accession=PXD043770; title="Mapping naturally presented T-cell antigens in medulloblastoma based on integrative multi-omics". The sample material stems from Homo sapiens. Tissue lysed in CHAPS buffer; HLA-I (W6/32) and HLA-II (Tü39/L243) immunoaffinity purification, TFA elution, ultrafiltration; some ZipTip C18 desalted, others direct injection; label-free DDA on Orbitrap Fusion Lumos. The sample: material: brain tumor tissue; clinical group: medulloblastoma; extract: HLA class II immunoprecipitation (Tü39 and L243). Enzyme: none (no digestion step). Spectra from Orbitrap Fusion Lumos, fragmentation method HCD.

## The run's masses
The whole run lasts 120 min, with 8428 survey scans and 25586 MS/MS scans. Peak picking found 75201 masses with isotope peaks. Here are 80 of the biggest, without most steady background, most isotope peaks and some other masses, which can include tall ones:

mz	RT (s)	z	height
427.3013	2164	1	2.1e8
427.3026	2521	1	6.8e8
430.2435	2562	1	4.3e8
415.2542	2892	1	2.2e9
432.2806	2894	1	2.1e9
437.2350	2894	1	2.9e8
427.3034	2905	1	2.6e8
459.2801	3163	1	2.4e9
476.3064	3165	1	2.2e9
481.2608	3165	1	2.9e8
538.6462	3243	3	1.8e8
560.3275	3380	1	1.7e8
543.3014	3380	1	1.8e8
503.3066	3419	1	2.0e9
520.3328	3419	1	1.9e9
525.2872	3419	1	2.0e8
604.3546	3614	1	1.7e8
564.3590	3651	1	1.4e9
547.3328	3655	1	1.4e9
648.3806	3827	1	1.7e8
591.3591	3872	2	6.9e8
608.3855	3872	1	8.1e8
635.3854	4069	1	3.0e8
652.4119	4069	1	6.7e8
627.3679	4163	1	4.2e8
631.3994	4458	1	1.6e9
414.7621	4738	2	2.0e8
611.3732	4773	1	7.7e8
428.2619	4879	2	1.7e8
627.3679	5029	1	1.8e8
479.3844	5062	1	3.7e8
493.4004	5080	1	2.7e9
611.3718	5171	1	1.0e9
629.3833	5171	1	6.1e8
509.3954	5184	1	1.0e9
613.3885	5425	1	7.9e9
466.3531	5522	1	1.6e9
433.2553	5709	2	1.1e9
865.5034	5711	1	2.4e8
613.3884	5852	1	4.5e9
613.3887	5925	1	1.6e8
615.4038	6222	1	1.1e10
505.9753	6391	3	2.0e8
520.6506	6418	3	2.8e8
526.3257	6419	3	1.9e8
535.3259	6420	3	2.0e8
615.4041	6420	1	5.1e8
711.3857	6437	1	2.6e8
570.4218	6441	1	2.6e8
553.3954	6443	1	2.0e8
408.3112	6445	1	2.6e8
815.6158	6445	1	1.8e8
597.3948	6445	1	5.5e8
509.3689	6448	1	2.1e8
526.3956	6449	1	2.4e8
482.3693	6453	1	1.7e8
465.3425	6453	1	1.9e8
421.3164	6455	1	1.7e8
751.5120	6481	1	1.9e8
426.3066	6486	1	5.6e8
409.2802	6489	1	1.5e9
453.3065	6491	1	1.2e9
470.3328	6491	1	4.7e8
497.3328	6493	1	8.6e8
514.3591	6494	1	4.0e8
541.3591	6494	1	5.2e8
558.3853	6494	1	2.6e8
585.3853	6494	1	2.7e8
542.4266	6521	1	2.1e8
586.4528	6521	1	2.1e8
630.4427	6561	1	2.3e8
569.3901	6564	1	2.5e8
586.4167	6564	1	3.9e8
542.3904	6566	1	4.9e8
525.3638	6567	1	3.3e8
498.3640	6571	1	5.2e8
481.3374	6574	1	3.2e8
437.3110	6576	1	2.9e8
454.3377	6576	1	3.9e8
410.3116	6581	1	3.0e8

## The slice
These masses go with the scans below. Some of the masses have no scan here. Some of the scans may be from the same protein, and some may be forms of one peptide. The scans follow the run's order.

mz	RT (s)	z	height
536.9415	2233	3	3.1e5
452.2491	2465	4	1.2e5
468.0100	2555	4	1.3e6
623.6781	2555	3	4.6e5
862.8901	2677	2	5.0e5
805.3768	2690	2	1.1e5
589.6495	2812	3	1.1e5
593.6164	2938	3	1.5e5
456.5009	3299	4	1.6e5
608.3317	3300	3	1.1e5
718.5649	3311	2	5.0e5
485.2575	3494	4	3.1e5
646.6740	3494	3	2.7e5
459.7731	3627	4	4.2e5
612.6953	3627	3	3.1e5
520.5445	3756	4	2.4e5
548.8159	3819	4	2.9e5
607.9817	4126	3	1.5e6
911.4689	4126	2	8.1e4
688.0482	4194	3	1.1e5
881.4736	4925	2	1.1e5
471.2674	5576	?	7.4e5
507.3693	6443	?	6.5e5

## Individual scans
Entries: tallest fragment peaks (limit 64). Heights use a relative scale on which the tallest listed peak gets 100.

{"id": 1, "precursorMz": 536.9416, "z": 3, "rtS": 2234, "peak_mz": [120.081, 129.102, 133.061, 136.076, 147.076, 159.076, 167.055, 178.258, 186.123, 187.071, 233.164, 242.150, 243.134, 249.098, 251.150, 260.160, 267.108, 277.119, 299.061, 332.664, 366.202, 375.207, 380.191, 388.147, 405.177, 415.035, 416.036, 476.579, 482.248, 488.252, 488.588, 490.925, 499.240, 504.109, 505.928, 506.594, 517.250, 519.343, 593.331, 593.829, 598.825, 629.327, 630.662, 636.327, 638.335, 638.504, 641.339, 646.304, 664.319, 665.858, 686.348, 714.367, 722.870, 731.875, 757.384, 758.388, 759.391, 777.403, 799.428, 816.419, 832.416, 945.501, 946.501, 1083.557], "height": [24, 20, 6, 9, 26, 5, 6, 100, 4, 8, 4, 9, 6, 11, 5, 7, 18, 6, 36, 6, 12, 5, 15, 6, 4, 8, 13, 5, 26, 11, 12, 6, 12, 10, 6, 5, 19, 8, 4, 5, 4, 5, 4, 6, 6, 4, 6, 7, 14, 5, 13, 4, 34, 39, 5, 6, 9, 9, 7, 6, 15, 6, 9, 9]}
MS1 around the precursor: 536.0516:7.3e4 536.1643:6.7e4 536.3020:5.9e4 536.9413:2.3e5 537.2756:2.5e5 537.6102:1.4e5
Ion assignments:
147.076 → y2+
832.416 → y9+
945.501 → y10+
267.108 → b2+
380.191 → b3+
517.250 → b4+
664.319 → b5+
332.664 → b5++
777.403 → b6+
731.875 → b13++
388.147 → y5-H2O+
757.384 → y8-H2O+
249.098 → b2-H2O+
499.240 → b4-H2O+
646.304 → b5-H2O+
759.391 → b6-H2O+
816.419 → b7-H2O+
593.331 → b10-H2O++
722.870 → b13-H2O++
758.388 → b14-H2O++
636.327 → a5+
159.076 → internal DA-CO
186.123 → internal GK
187.071 → internal DA
242.150 → internal IQ
251.150 → internal HI
120.081 → imm(F)
593.829 → b10-H2O++ M+1
Candidate sequences:
* EHIHFIGKIQGSDAG	90%
Source protein: Ectonucleoside triphosphate diphosphohydrolase 1 (ENTPD1, P49961)

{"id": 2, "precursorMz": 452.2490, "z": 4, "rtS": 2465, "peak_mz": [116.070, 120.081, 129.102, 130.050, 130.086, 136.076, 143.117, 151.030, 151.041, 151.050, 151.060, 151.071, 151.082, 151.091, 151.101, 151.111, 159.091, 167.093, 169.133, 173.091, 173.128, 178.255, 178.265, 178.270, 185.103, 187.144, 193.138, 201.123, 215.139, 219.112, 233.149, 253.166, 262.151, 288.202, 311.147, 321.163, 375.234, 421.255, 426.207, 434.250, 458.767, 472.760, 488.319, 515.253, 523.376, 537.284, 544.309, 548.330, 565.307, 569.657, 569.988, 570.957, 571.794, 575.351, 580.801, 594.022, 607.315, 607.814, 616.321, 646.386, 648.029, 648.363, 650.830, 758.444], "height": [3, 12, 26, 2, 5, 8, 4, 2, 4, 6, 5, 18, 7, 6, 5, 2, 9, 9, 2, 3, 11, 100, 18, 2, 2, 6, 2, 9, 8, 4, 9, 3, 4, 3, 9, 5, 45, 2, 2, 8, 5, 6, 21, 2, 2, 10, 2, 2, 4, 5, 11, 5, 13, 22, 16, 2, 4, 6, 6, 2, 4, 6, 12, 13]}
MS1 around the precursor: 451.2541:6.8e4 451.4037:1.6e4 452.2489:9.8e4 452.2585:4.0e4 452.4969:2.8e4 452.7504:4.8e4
Ion assignments:
262.151 → y2+
375.234 → y3+
488.319 → y4+
575.351 → y5+
646.386 → y6+
215.139 → b2+
758.444 → b6+
472.760 → b7++
537.284 → b8++
580.801 → b9++
616.321 → b10++
571.794 → b9-H2O++
607.315 → b10-H2O++
650.830 → b11-H2O++
187.144 → a2+
544.309 → internal HRIH
159.091 → imm(W)
607.814 → b10-H2O++ M+1
Candidate sequences:
* ITHRIHWESASLLRS	99%
Source protein: Complement C3 (C3, P01024)

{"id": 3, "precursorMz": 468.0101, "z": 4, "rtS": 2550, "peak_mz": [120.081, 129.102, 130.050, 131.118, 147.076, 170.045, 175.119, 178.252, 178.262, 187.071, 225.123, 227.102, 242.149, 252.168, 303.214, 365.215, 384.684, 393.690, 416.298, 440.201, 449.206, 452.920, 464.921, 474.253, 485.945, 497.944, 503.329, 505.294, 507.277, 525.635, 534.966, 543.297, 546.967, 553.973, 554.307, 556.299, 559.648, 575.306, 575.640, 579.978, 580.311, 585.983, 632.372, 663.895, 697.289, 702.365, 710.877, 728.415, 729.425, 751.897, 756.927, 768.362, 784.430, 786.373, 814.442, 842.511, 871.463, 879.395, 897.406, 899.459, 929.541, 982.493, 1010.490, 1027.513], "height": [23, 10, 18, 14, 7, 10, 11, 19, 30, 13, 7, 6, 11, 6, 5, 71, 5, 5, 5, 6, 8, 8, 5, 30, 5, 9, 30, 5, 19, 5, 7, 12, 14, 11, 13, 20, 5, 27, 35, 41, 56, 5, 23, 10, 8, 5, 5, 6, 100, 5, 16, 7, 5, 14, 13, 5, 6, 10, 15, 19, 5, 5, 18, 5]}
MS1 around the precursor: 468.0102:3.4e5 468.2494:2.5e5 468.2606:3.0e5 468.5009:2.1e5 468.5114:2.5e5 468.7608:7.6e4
Ion assignments:
175.119 → y1+
303.214 → y2+
416.298 → y3+
503.329 → y4+
252.168 → y4++
632.372 → y5+
729.425 → y6+
365.215 → y6++
842.511 → y7+
929.541 → y8+
663.895 → y11++
728.415 → y12++
485.945 → y12+++
756.927 → y13++
814.442 → y14++
543.297 → y14+++
585.983 → y15+++
242.149 → b2+
1027.513 → b9+
225.123 → b2-NH3+
1010.490 → b9-NH3+
Candidate sequences:
* IQDGEQRISLPESLKR	99%
Source protein: Complement C3 (C3, P01024)

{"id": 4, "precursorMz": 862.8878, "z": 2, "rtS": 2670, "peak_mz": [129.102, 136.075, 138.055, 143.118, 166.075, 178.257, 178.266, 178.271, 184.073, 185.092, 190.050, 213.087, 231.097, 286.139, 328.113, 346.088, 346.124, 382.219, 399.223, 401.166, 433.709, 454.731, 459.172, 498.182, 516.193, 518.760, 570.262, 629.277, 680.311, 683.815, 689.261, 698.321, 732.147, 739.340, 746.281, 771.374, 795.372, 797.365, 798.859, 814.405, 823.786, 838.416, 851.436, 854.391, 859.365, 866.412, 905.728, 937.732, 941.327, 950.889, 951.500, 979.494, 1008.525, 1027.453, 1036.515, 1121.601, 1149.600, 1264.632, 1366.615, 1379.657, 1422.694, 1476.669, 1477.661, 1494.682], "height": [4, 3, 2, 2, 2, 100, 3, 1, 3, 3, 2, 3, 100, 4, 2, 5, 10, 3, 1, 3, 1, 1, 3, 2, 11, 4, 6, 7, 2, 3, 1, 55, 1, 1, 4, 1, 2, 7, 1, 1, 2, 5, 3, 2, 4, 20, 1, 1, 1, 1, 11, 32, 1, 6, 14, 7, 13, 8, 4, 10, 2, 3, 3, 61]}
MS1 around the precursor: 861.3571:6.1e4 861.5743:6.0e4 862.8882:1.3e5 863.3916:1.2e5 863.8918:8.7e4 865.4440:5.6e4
Ion assignments:
231.097 → y2+
346.124 → y3+
689.261 → y6+
746.281 → y7+
859.365 → y8+
1027.453 → y10+
798.859 → y15++
382.219 → b4+
698.321 → b7+
795.372 → b8+
866.412 → b9+
433.709 → b9++
979.494 → b10+
1036.515 → b11+
518.760 → b11++
1149.600 → b12+
1264.632 → b13+
1379.657 → b14+
1494.682 → b15+
213.087 → y2-H2O+
328.113 → y3-H2O+
680.311 → b7-H2O+
1476.669 → b15-H2O+
1477.661 → b15-NH3+
838.416 → a9+
951.500 → a10+
1008.525 → a11+
1121.601 → a12+
286.139 → internal GLD
346.088 → internal DDD
399.223 → internal LGLD
401.166 → internal GLDD
459.172 → internal LDDD
570.262 → internal PRNSD
Candidate sequences:
* GAPRNSDPALGLDDDPD	99%
Source protein: ProSAAS (PCSK1N, Q9UHG2)

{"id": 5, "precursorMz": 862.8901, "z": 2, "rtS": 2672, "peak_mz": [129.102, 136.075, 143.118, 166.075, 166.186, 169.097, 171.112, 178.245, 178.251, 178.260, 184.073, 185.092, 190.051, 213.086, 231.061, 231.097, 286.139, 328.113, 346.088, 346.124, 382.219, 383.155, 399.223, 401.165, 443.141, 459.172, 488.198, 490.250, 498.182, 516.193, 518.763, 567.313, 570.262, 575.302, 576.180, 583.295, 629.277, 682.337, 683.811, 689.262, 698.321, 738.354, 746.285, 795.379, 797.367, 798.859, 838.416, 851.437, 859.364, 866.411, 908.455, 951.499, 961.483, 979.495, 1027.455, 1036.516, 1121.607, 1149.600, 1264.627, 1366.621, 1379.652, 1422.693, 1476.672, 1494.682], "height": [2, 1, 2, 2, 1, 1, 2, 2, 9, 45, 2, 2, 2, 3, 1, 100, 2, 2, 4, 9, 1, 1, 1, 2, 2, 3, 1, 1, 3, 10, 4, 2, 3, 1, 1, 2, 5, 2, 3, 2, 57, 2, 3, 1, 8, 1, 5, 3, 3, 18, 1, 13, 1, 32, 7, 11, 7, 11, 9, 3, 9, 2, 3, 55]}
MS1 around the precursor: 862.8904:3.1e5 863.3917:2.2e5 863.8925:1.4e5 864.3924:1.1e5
The same precursor as scan 4 and at about the same time. The peaks in common include scan 4's b15+, y2+, y3+, y6+, y7+, y8+, y10+ and y15++.
Ion assignments:
231.097 → y2+
346.124 → y3+
576.180 → y5+
689.262 → y6+
746.285 → y7+
859.364 → y8+
1027.455 → y10+
798.859 → y15++
382.219 → b4+
583.295 → b6+
698.321 → b7+
795.379 → b8+
866.411 → b9+
979.495 → b10+
490.250 → b10++
1036.516 → b11+
518.763 → b11++
1149.600 → b12+
575.302 → b12++
1264.627 → b13+
1379.652 → b14+
1494.682 → b15+
213.086 → y2-H2O+
328.113 → y3-H2O+
443.141 → y4-H2O+
961.483 → b10-H2O+
1476.672 → b15-H2O+
838.416 → a9+
951.499 → a10+
1121.607 → a12+
143.118 → internal LG-CO
169.097 → internal AP
171.112 → internal LG
231.061 → internal DD
286.139 → internal GLD
346.088 → internal DDD
399.223 → internal LGLD
401.165 → internal GLDD
459.172 → internal LDDD
567.313 → internal PALGLD
570.262 → internal PRNSD
Candidate sequences:
* GAPRNSDPALGLDDDPD	99%
Source protein: ProSAAS (PCSK1N, Q9UHG2)

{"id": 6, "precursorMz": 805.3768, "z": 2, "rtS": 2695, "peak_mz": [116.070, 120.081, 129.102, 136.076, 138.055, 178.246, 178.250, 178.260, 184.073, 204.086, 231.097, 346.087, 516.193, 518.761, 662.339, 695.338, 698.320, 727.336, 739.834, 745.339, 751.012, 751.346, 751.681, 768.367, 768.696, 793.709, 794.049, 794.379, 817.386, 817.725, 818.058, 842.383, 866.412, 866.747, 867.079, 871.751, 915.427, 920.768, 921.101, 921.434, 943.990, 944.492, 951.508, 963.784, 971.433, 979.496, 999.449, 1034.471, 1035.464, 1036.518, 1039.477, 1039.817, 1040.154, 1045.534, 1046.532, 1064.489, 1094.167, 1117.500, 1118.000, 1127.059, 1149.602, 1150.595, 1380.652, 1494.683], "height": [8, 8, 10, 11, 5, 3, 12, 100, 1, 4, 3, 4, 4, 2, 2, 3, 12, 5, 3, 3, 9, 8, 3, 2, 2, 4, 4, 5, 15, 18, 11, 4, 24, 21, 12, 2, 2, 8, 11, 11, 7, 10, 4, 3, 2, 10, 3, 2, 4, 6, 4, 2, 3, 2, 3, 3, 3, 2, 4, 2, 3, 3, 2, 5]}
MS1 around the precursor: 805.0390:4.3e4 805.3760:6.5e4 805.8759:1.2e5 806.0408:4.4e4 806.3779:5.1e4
Relative to scan 4, the neutral mass is about 115.02 Da lighter. The peaks in common include scan 4's b7+, b9+, b10+, b11+, b11++, b12+ and b15+. Moved by the same mass: that scan's y2+ to 116.070 (y1+ here), y3+ to 231.097 (y2+ here).
Ion assignments:
116.070 → y1+
231.097 → y2+
698.320 → b7+
866.412 → b9+
979.496 → b10+
1036.518 → b11+
518.761 → b11++
1149.602 → b12+
1494.683 → b15+
Candidate sequences:
* GAPRNSDPALGLDDDP	90%
Source protein: ProSAAS (PCSK1N, Q9UHG2)

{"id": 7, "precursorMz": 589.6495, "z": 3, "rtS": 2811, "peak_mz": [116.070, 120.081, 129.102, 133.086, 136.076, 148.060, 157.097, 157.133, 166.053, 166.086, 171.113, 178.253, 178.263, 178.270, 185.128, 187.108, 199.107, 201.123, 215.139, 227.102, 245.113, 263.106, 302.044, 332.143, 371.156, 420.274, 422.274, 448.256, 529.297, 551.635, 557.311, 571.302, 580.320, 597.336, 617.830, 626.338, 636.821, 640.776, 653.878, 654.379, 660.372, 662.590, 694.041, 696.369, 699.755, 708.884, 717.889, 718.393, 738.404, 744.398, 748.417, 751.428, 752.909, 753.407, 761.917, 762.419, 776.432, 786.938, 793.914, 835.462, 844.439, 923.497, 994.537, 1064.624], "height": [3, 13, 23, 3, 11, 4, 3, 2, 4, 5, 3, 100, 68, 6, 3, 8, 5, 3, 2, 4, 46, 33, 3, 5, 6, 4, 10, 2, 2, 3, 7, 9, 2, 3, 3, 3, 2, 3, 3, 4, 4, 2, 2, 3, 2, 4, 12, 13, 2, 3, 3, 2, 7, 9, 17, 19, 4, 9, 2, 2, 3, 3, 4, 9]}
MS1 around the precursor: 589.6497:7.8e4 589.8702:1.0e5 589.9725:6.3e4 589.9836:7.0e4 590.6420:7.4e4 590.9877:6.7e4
Ion assignments:
148.060 → y1+
245.113 → y2+
332.143 → y3+
844.439 → y8+
129.102 → b2++
776.432 → b6+
923.497 → b7+
994.537 → b8+
597.336 → b10++
653.878 → b11++
718.393 → b12++
761.917 → b13++
227.102 → y2-H2O+
752.909 → b13-H2O++
753.407 → b13-NH3++
120.081 → imm(F)
136.076 → imm(Y)
654.379 → b11++ M+1
762.419 → b13++ M+1
Candidate sequences:
* KKELNYFAKALESPE	99%
Source protein: Phosphoglycerate kinase 1 (PGK1, P00558)

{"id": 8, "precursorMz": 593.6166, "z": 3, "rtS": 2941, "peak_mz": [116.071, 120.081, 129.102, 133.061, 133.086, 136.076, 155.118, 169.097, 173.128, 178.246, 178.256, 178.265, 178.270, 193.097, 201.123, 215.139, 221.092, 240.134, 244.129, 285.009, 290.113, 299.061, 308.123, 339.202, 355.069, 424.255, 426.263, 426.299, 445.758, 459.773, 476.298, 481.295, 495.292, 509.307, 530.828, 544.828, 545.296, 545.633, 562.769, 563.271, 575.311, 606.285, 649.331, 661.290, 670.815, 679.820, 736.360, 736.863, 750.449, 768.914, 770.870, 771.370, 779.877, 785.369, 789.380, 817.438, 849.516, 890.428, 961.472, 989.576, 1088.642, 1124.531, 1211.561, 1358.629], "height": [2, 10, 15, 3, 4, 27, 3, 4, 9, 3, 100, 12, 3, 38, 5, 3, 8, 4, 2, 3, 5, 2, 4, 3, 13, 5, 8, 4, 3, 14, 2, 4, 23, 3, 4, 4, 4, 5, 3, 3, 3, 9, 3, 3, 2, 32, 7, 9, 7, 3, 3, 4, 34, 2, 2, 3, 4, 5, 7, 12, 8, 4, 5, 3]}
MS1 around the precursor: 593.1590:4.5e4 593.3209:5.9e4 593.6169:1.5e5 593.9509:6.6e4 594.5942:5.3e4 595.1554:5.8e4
Ion assignments:
661.290 → y5+
789.380 → y6+
890.428 → y7+
961.472 → y8+
1124.531 → y9+
562.769 → y9++
1211.561 → y10+
606.285 → y10++
1358.629 → y11+
679.820 → y11++
736.360 → y12++
779.877 → y13++
221.092 → b2+
308.123 → b3+
771.370 → y6-H2O+
670.815 → y11-H2O++
770.870 → y13-H2O++
290.113 → b3-H2O+
193.097 → a2+
120.081 → imm(F)
136.076 → imm(Y)
563.271 → y9++ M+1
736.863 → y12++ M+1
Candidate sequences:
* GYSIFSYATKRQDNE	99%
Source protein: C-reactive protein (CRP, P02741)

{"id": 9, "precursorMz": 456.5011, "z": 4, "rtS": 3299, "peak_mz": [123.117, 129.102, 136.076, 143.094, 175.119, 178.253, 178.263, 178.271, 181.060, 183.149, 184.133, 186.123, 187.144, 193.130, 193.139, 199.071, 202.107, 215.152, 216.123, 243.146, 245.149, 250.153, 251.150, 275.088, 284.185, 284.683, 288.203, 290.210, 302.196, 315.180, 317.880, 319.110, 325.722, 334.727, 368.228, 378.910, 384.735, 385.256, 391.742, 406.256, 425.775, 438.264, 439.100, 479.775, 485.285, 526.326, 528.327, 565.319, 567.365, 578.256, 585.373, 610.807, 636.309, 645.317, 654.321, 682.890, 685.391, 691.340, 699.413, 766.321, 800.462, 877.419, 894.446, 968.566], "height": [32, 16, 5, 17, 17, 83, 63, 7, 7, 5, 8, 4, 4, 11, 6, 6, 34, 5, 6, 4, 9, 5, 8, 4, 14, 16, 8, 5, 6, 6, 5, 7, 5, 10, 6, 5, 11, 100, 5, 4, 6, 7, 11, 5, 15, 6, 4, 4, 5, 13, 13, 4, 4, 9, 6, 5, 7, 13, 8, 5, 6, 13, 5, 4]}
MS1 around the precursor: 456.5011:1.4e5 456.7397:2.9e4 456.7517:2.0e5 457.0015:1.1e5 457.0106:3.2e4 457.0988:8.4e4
Ion assignments:
175.119 → y1+
288.203 → y2+
385.256 → y3+
193.130 → y3++
585.373 → y5+
699.413 → y6+
800.462 → y7+
682.890 → y11++
565.319 → y14+++
368.228 → y3-NH3+
567.365 → y5-H2O+
284.185 → y5-H2O++
578.256 → b5-H2O+
691.340 → b6-H2O+
877.419 → b7-H2O+
610.807 → b10-H2O++
654.321 → b11-H2O++
Candidate sequences:
* EDTIHIWKTNSLPLR	99%
Source protein: Plexin-B2 (PLXNB2, O15031)

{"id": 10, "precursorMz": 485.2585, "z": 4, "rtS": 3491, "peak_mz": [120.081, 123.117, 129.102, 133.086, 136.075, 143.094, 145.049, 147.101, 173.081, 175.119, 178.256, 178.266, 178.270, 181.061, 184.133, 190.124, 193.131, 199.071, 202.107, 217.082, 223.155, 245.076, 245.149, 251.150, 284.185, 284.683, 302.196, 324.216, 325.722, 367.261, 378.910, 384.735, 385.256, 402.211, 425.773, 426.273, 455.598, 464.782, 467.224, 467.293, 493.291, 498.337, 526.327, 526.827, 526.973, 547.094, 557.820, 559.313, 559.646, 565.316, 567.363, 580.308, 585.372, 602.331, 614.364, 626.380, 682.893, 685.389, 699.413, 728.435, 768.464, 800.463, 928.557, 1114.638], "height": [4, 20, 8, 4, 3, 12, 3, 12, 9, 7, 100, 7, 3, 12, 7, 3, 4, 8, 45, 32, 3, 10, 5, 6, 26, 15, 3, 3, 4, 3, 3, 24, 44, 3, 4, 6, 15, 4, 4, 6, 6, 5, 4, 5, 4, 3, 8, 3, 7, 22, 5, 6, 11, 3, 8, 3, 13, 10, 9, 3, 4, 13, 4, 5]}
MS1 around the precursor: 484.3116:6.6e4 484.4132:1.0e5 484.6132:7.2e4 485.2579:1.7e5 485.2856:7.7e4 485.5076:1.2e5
Against scan 9, this peptide measures about 115.03 Da heavier. The peaks in common include that scan's y1+, y3+, y3++, y5+, y6+, y7+, y11++ and y14+++.
Ion assignments:
175.119 → y1+
385.256 → y3+
193.131 → y3++
498.337 → y4+
585.372 → y5+
699.413 → y6+
800.463 → y7+
928.557 → y8+
464.782 → y8++
1114.638 → y9+
557.820 → y9++
614.364 → y10++
682.893 → y11++
455.598 → y11+++
493.291 → y12+++
526.973 → y13+++
565.316 → y14+++
245.076 → b2+
567.363 → y5-H2O+
284.185 → y5-H2O++
217.082 → a2+
467.224 → internal DTIH
Candidate sequences:
* DEDTIHIWKTNSLPLR	99%
Source protein: Plexin-B2 (PLXNB2, O15031)

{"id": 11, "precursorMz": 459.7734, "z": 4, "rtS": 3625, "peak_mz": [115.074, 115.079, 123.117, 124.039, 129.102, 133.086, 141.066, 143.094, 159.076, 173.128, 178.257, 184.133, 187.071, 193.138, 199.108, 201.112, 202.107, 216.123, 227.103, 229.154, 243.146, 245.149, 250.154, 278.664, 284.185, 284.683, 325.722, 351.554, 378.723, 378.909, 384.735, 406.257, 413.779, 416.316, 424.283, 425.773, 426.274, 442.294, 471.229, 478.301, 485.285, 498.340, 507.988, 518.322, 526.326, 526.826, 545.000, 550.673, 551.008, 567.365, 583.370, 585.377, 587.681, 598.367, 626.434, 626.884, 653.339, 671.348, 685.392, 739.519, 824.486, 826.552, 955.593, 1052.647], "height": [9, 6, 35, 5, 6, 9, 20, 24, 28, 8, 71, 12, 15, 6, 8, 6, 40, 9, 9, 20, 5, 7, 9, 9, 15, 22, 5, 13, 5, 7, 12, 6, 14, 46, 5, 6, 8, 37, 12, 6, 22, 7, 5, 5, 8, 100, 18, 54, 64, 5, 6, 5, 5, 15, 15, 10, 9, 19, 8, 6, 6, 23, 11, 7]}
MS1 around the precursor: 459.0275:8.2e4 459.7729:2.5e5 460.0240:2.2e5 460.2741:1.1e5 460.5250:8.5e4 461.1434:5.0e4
Ion assignments:
229.154 → y2+
498.340 → y4+
626.434 → y5+
739.519 → y6+
826.552 → y7+
413.779 → y7++
955.593 → y8+
478.301 → y8++
1052.647 → y9+
526.826 → y9++
351.554 → y9+++
583.370 → y10++
626.884 → y11++
507.988 → y13+++
550.673 → y14+++
187.071 → b2+
471.229 → b4+
671.348 → b6+
653.339 → b6-H2O+
159.076 → a2+
485.285 → internal QRIS
551.008 → y14+++ M+1
Candidate sequences:
* GEQRISLPESLKRIPI	99%
Source protein: Complement C3 (C3, P01024)

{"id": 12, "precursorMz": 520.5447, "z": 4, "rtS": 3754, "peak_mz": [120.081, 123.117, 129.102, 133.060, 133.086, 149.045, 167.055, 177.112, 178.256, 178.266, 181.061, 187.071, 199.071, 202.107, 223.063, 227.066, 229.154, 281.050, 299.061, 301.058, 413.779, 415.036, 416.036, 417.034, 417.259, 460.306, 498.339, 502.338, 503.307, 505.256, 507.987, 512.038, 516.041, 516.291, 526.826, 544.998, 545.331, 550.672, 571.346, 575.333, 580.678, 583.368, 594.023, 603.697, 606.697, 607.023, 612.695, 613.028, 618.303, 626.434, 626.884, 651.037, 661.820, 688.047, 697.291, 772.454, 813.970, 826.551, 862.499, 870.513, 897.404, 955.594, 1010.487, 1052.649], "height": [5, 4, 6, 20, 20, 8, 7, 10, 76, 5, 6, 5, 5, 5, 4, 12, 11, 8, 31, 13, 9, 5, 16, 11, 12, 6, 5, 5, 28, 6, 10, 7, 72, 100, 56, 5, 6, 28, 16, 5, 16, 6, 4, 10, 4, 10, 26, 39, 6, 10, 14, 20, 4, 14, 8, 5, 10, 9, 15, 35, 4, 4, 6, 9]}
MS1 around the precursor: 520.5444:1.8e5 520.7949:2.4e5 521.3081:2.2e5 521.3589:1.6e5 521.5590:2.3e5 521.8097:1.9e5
Against scan 11, this peptide measures about 243.09 Da heavier. Shared peaks include scan 11's y7++, y8+, y9+, y9++, y10++, y11++, y13+++ and y14+++.
Ion assignments:
229.154 → y2+
498.339 → y4+
626.434 → y5+
826.551 → y7+
413.779 → y7++
955.594 → y8+
1052.649 → y9+
526.826 → y9++
583.368 → y10++
626.884 → y11++
507.987 → y13+++
550.672 → y14+++
612.695 → y16+++
651.037 → y17+++
227.066 → b2-NH3+
697.291 → b6-NH3+
897.404 → b8-NH3+
1010.487 → b9-NH3+
505.256 → b9-H2O++
618.303 → b11-H2O++
661.820 → b12-H2O++
516.041 → p-H2O++++
516.291 → p-NH3++++
187.071 → internal GE
613.028 → y16+++ M+1
Candidate sequences:
* QDGEQRISLPESLKRIPI	99%
Source protein: Complement C3 (C3, P01024)

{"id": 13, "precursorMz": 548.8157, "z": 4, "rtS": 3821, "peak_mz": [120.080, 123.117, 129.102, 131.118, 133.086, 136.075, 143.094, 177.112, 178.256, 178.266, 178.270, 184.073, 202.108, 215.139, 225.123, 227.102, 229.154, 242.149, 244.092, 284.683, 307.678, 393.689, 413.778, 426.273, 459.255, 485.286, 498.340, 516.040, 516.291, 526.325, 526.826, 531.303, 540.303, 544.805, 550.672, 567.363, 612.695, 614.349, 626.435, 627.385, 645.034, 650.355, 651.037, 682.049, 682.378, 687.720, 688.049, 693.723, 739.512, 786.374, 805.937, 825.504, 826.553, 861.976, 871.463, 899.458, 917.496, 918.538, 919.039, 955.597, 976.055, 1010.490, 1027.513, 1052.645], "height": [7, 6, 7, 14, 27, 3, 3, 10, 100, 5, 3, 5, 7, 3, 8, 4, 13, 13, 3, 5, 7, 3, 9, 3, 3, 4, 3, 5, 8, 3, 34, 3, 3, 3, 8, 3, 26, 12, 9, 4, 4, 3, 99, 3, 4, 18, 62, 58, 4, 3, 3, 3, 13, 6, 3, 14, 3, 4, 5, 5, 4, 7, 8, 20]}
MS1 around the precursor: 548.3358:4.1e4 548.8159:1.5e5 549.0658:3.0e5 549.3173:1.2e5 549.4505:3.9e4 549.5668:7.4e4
Compared with scan 12, this peptide measures about 113.08 Da heavier. The peaks in common include that scan's y7+, y7++, y8+, y9+, y9++, y14+++, y16+++ and y17+++.
Ion assignments:
229.154 → y2+
498.340 → y4+
626.435 → y5+
739.512 → y6+
826.553 → y7+
413.778 → y7++
955.597 → y8+
1052.645 → y9+
526.826 → y9++
825.504 → y14++
550.672 → y14+++
918.538 → y16++
612.695 → y16+++
976.055 → y17++
651.037 → y17+++
693.723 → y18+++
242.149 → b2+
1027.513 → b9+
687.720 → b18+++
225.123 → b2-NH3+
1010.490 → b9-NH3+
917.496 → b16-NH3++
227.102 → internal PE
244.092 → internal QD
485.286 → internal QRIS
919.039 → y16++ M+1
Candidate sequences:
* IQDGEQRISLPESLKRIPI	99%
Source protein: Complement C3 (C3, P01024)

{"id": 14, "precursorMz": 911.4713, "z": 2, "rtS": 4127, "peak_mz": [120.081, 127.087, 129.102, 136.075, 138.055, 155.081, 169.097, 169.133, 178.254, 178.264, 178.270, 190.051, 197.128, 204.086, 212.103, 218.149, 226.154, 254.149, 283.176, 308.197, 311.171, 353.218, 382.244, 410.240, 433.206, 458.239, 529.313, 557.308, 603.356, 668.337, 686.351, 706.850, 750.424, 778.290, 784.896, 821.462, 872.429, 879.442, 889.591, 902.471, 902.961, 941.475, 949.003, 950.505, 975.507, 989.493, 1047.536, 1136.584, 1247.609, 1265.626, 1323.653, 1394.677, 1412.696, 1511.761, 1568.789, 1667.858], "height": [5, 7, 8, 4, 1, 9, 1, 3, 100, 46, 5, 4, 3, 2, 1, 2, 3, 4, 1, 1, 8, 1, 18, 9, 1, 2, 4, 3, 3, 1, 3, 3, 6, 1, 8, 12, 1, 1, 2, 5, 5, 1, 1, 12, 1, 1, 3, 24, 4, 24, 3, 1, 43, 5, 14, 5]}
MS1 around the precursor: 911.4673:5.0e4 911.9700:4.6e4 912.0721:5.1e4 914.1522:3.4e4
Ion assignments:
218.149 → y2+
603.356 → y6+
750.424 → y7+
821.462 → y8+
950.505 → y9+
1136.584 → y10+
1265.626 → y11+
1412.696 → y12+
706.850 → y12++
1511.761 → y13+
1568.789 → y14+
784.896 → y14++
1667.858 → y15+
155.081 → b2+
254.149 → b3+
311.171 → b4+
410.240 → b5+
557.308 → b6+
686.351 → b7+
872.429 → b8+
1247.609 → y11-H2O+
1394.677 → y12-H2O+
668.337 → b7-H2O+
127.087 → a2+
226.154 → a3+
283.176 → a4+
382.244 → a5+
529.313 → a6+
902.961 → p-NH3++
169.133 → internal PV-CO
197.128 → internal PV
353.218 → internal PVGV
433.206 → internal GVFE
120.081 → imm(F)
Candidate sequences:
* GPVGVFEWEAFARGTKA	99%
Source protein: Phosphoglycerate kinase 1 (PGK1, P00558)

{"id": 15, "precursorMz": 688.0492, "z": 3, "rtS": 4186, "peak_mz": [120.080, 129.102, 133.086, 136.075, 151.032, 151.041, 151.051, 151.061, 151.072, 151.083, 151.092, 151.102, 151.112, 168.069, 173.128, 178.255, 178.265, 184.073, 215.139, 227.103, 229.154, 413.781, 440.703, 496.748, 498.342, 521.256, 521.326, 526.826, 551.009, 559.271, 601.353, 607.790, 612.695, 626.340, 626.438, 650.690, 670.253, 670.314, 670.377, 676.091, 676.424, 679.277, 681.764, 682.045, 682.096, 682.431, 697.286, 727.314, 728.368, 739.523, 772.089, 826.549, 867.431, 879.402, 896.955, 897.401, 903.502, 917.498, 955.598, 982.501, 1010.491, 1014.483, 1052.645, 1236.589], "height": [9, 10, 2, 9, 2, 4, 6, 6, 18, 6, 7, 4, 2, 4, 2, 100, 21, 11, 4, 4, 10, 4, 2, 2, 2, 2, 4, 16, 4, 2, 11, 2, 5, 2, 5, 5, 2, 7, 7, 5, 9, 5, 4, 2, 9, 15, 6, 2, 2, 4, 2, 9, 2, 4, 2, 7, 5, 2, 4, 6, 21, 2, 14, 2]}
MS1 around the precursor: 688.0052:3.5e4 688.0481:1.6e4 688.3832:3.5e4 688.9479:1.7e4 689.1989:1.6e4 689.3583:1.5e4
Relative to scan 12, this peptide measures about 17.02 Da lighter. Recurring here: scan 12's y4+, y5+, y7+, y7++, y8+, y9+, y9++ and y16+++.
Ion assignments:
229.154 → y2+
498.342 → y4+
626.438 → y5+
739.523 → y6+
826.549 → y7+
413.781 → y7++
955.598 → y8+
1052.645 → y9+
526.826 → y9++
612.695 → y16+++
697.286 → b6+
897.401 → b8+
1010.491 → b9+
1236.589 → b11+
917.498 → b16++
679.277 → b6-H2O+
879.402 → b8-H2O+
496.748 → b9-H2O++
982.501 → a9+
682.045 → p-H2O+++
Candidate sequences:
* (pyro)-QDGEQRISLPESLKRIPI	99%
Source protein: Complement C3 (C3, P01024)

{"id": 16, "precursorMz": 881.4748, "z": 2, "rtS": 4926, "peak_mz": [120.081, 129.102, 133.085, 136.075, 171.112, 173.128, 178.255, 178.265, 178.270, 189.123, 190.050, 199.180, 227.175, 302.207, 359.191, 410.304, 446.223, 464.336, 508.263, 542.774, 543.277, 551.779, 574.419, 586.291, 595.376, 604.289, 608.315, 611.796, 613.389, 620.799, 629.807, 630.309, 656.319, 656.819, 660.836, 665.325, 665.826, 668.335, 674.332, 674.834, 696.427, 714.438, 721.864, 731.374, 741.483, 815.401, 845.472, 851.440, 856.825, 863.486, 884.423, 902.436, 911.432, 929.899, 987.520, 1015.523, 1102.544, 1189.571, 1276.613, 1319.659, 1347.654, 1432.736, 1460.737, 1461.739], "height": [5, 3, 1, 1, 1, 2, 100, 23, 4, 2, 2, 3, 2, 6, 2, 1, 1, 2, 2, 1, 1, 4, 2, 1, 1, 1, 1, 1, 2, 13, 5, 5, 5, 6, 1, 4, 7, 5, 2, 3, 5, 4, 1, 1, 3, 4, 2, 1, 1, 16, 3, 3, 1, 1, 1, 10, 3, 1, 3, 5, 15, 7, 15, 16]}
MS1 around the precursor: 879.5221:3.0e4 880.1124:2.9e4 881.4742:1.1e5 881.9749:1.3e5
Ion assignments:
189.123 → y2+
302.207 → y3+
668.335 → b6+
815.401 → b7+
902.436 → b8+
1015.523 → b9+
508.263 → b9++
1102.544 → b10+
551.779 → b10++
1276.613 → b12+
1347.654 → b13+
674.332 → b13++
1460.737 → b14+
171.112 → y2-H2O+
884.423 → b8-H2O+
542.774 → b10-H2O++
586.291 → b11-H2O++
629.807 → b12-H2O++
665.325 → b13-H2O++
721.864 → b14-H2O++
987.520 → a9+
1319.659 → a13+
1432.736 → a14+
359.191 → internal SSAL
120.081 → imm(F)
543.277 → b10-H2O++ M+1
630.309 → b12-H2O++ M+1
674.834 → b13++ M+1
1461.739 → b14+ M+1
Candidate sequences:
* GPLREDFSLSSSALIGL	99%
Source protein: Amyloid beta precursor like protein 2 (APLP2, Q06481)

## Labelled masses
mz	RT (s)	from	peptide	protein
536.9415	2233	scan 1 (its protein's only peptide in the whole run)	EHIHFIGKIQGSDAG	ENTPD1 (rests on one peptide)
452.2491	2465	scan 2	ITHRIHWESASLLRS	C3
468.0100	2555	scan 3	IQDGEQRISLPESLKR	C3
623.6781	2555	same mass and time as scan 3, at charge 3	IQDGEQRISLPESLKR	C3
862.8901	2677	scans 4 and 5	GAPRNSDPALGLDDDPD	PCSK1N
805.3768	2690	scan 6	GAPRNSDPALGLDDDP	PCSK1N
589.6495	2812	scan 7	KKELNYFAKALESPE	PGK1
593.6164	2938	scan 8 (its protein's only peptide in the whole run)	GYSIFSYATKRQDNE	CRP (rests on one peptide)
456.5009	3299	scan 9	EDTIHIWKTNSLPLR	PLXNB2
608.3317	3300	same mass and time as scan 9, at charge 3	EDTIHIWKTNSLPLR	PLXNB2
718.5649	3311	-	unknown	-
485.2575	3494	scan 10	DEDTIHIWKTNSLPLR	PLXNB2
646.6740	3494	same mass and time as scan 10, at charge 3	DEDTIHIWKTNSLPLR	PLXNB2
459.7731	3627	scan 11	GEQRISLPESLKRIPI	C3
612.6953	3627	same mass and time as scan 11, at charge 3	GEQRISLPESLKRIPI	C3
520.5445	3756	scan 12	QDGEQRISLPESLKRIPI	C3
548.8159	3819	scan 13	IQDGEQRISLPESLKRIPI	C3
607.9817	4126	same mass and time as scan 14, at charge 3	GPVGVFEWEAFARGTKA	PGK1
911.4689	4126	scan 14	GPVGVFEWEAFARGTKA	PGK1
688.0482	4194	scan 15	(pyro)-QDGEQRISLPESLKRIPI	C3
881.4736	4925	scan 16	GPLREDFSLSSSALIGL	APLP2
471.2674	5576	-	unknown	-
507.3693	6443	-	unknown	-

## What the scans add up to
- Scans 2, 3, 11, 12, 13 and 15: 5 peptides of Complement C3 (C3, P01024). These scans cover residues 275-293 and 1307-1321 of its 1663 residues.
- Scans 4, 5 and 6: 2 peptides of ProSAAS (PCSK1N, Q9UHG2). These scans cover residues 114-130 of its 260 residues.
- Scans 7 and 14: 2 peptides of Phosphoglycerate kinase 1 (PGK1, P00558). These scans cover residues 191-205 and 338-354 of its 417 residues.
- Scans 9 and 10: 2 peptides of Plexin-B2 (PLXNB2, O15031). These scans cover residues 1672-1687 of its 1838 residues.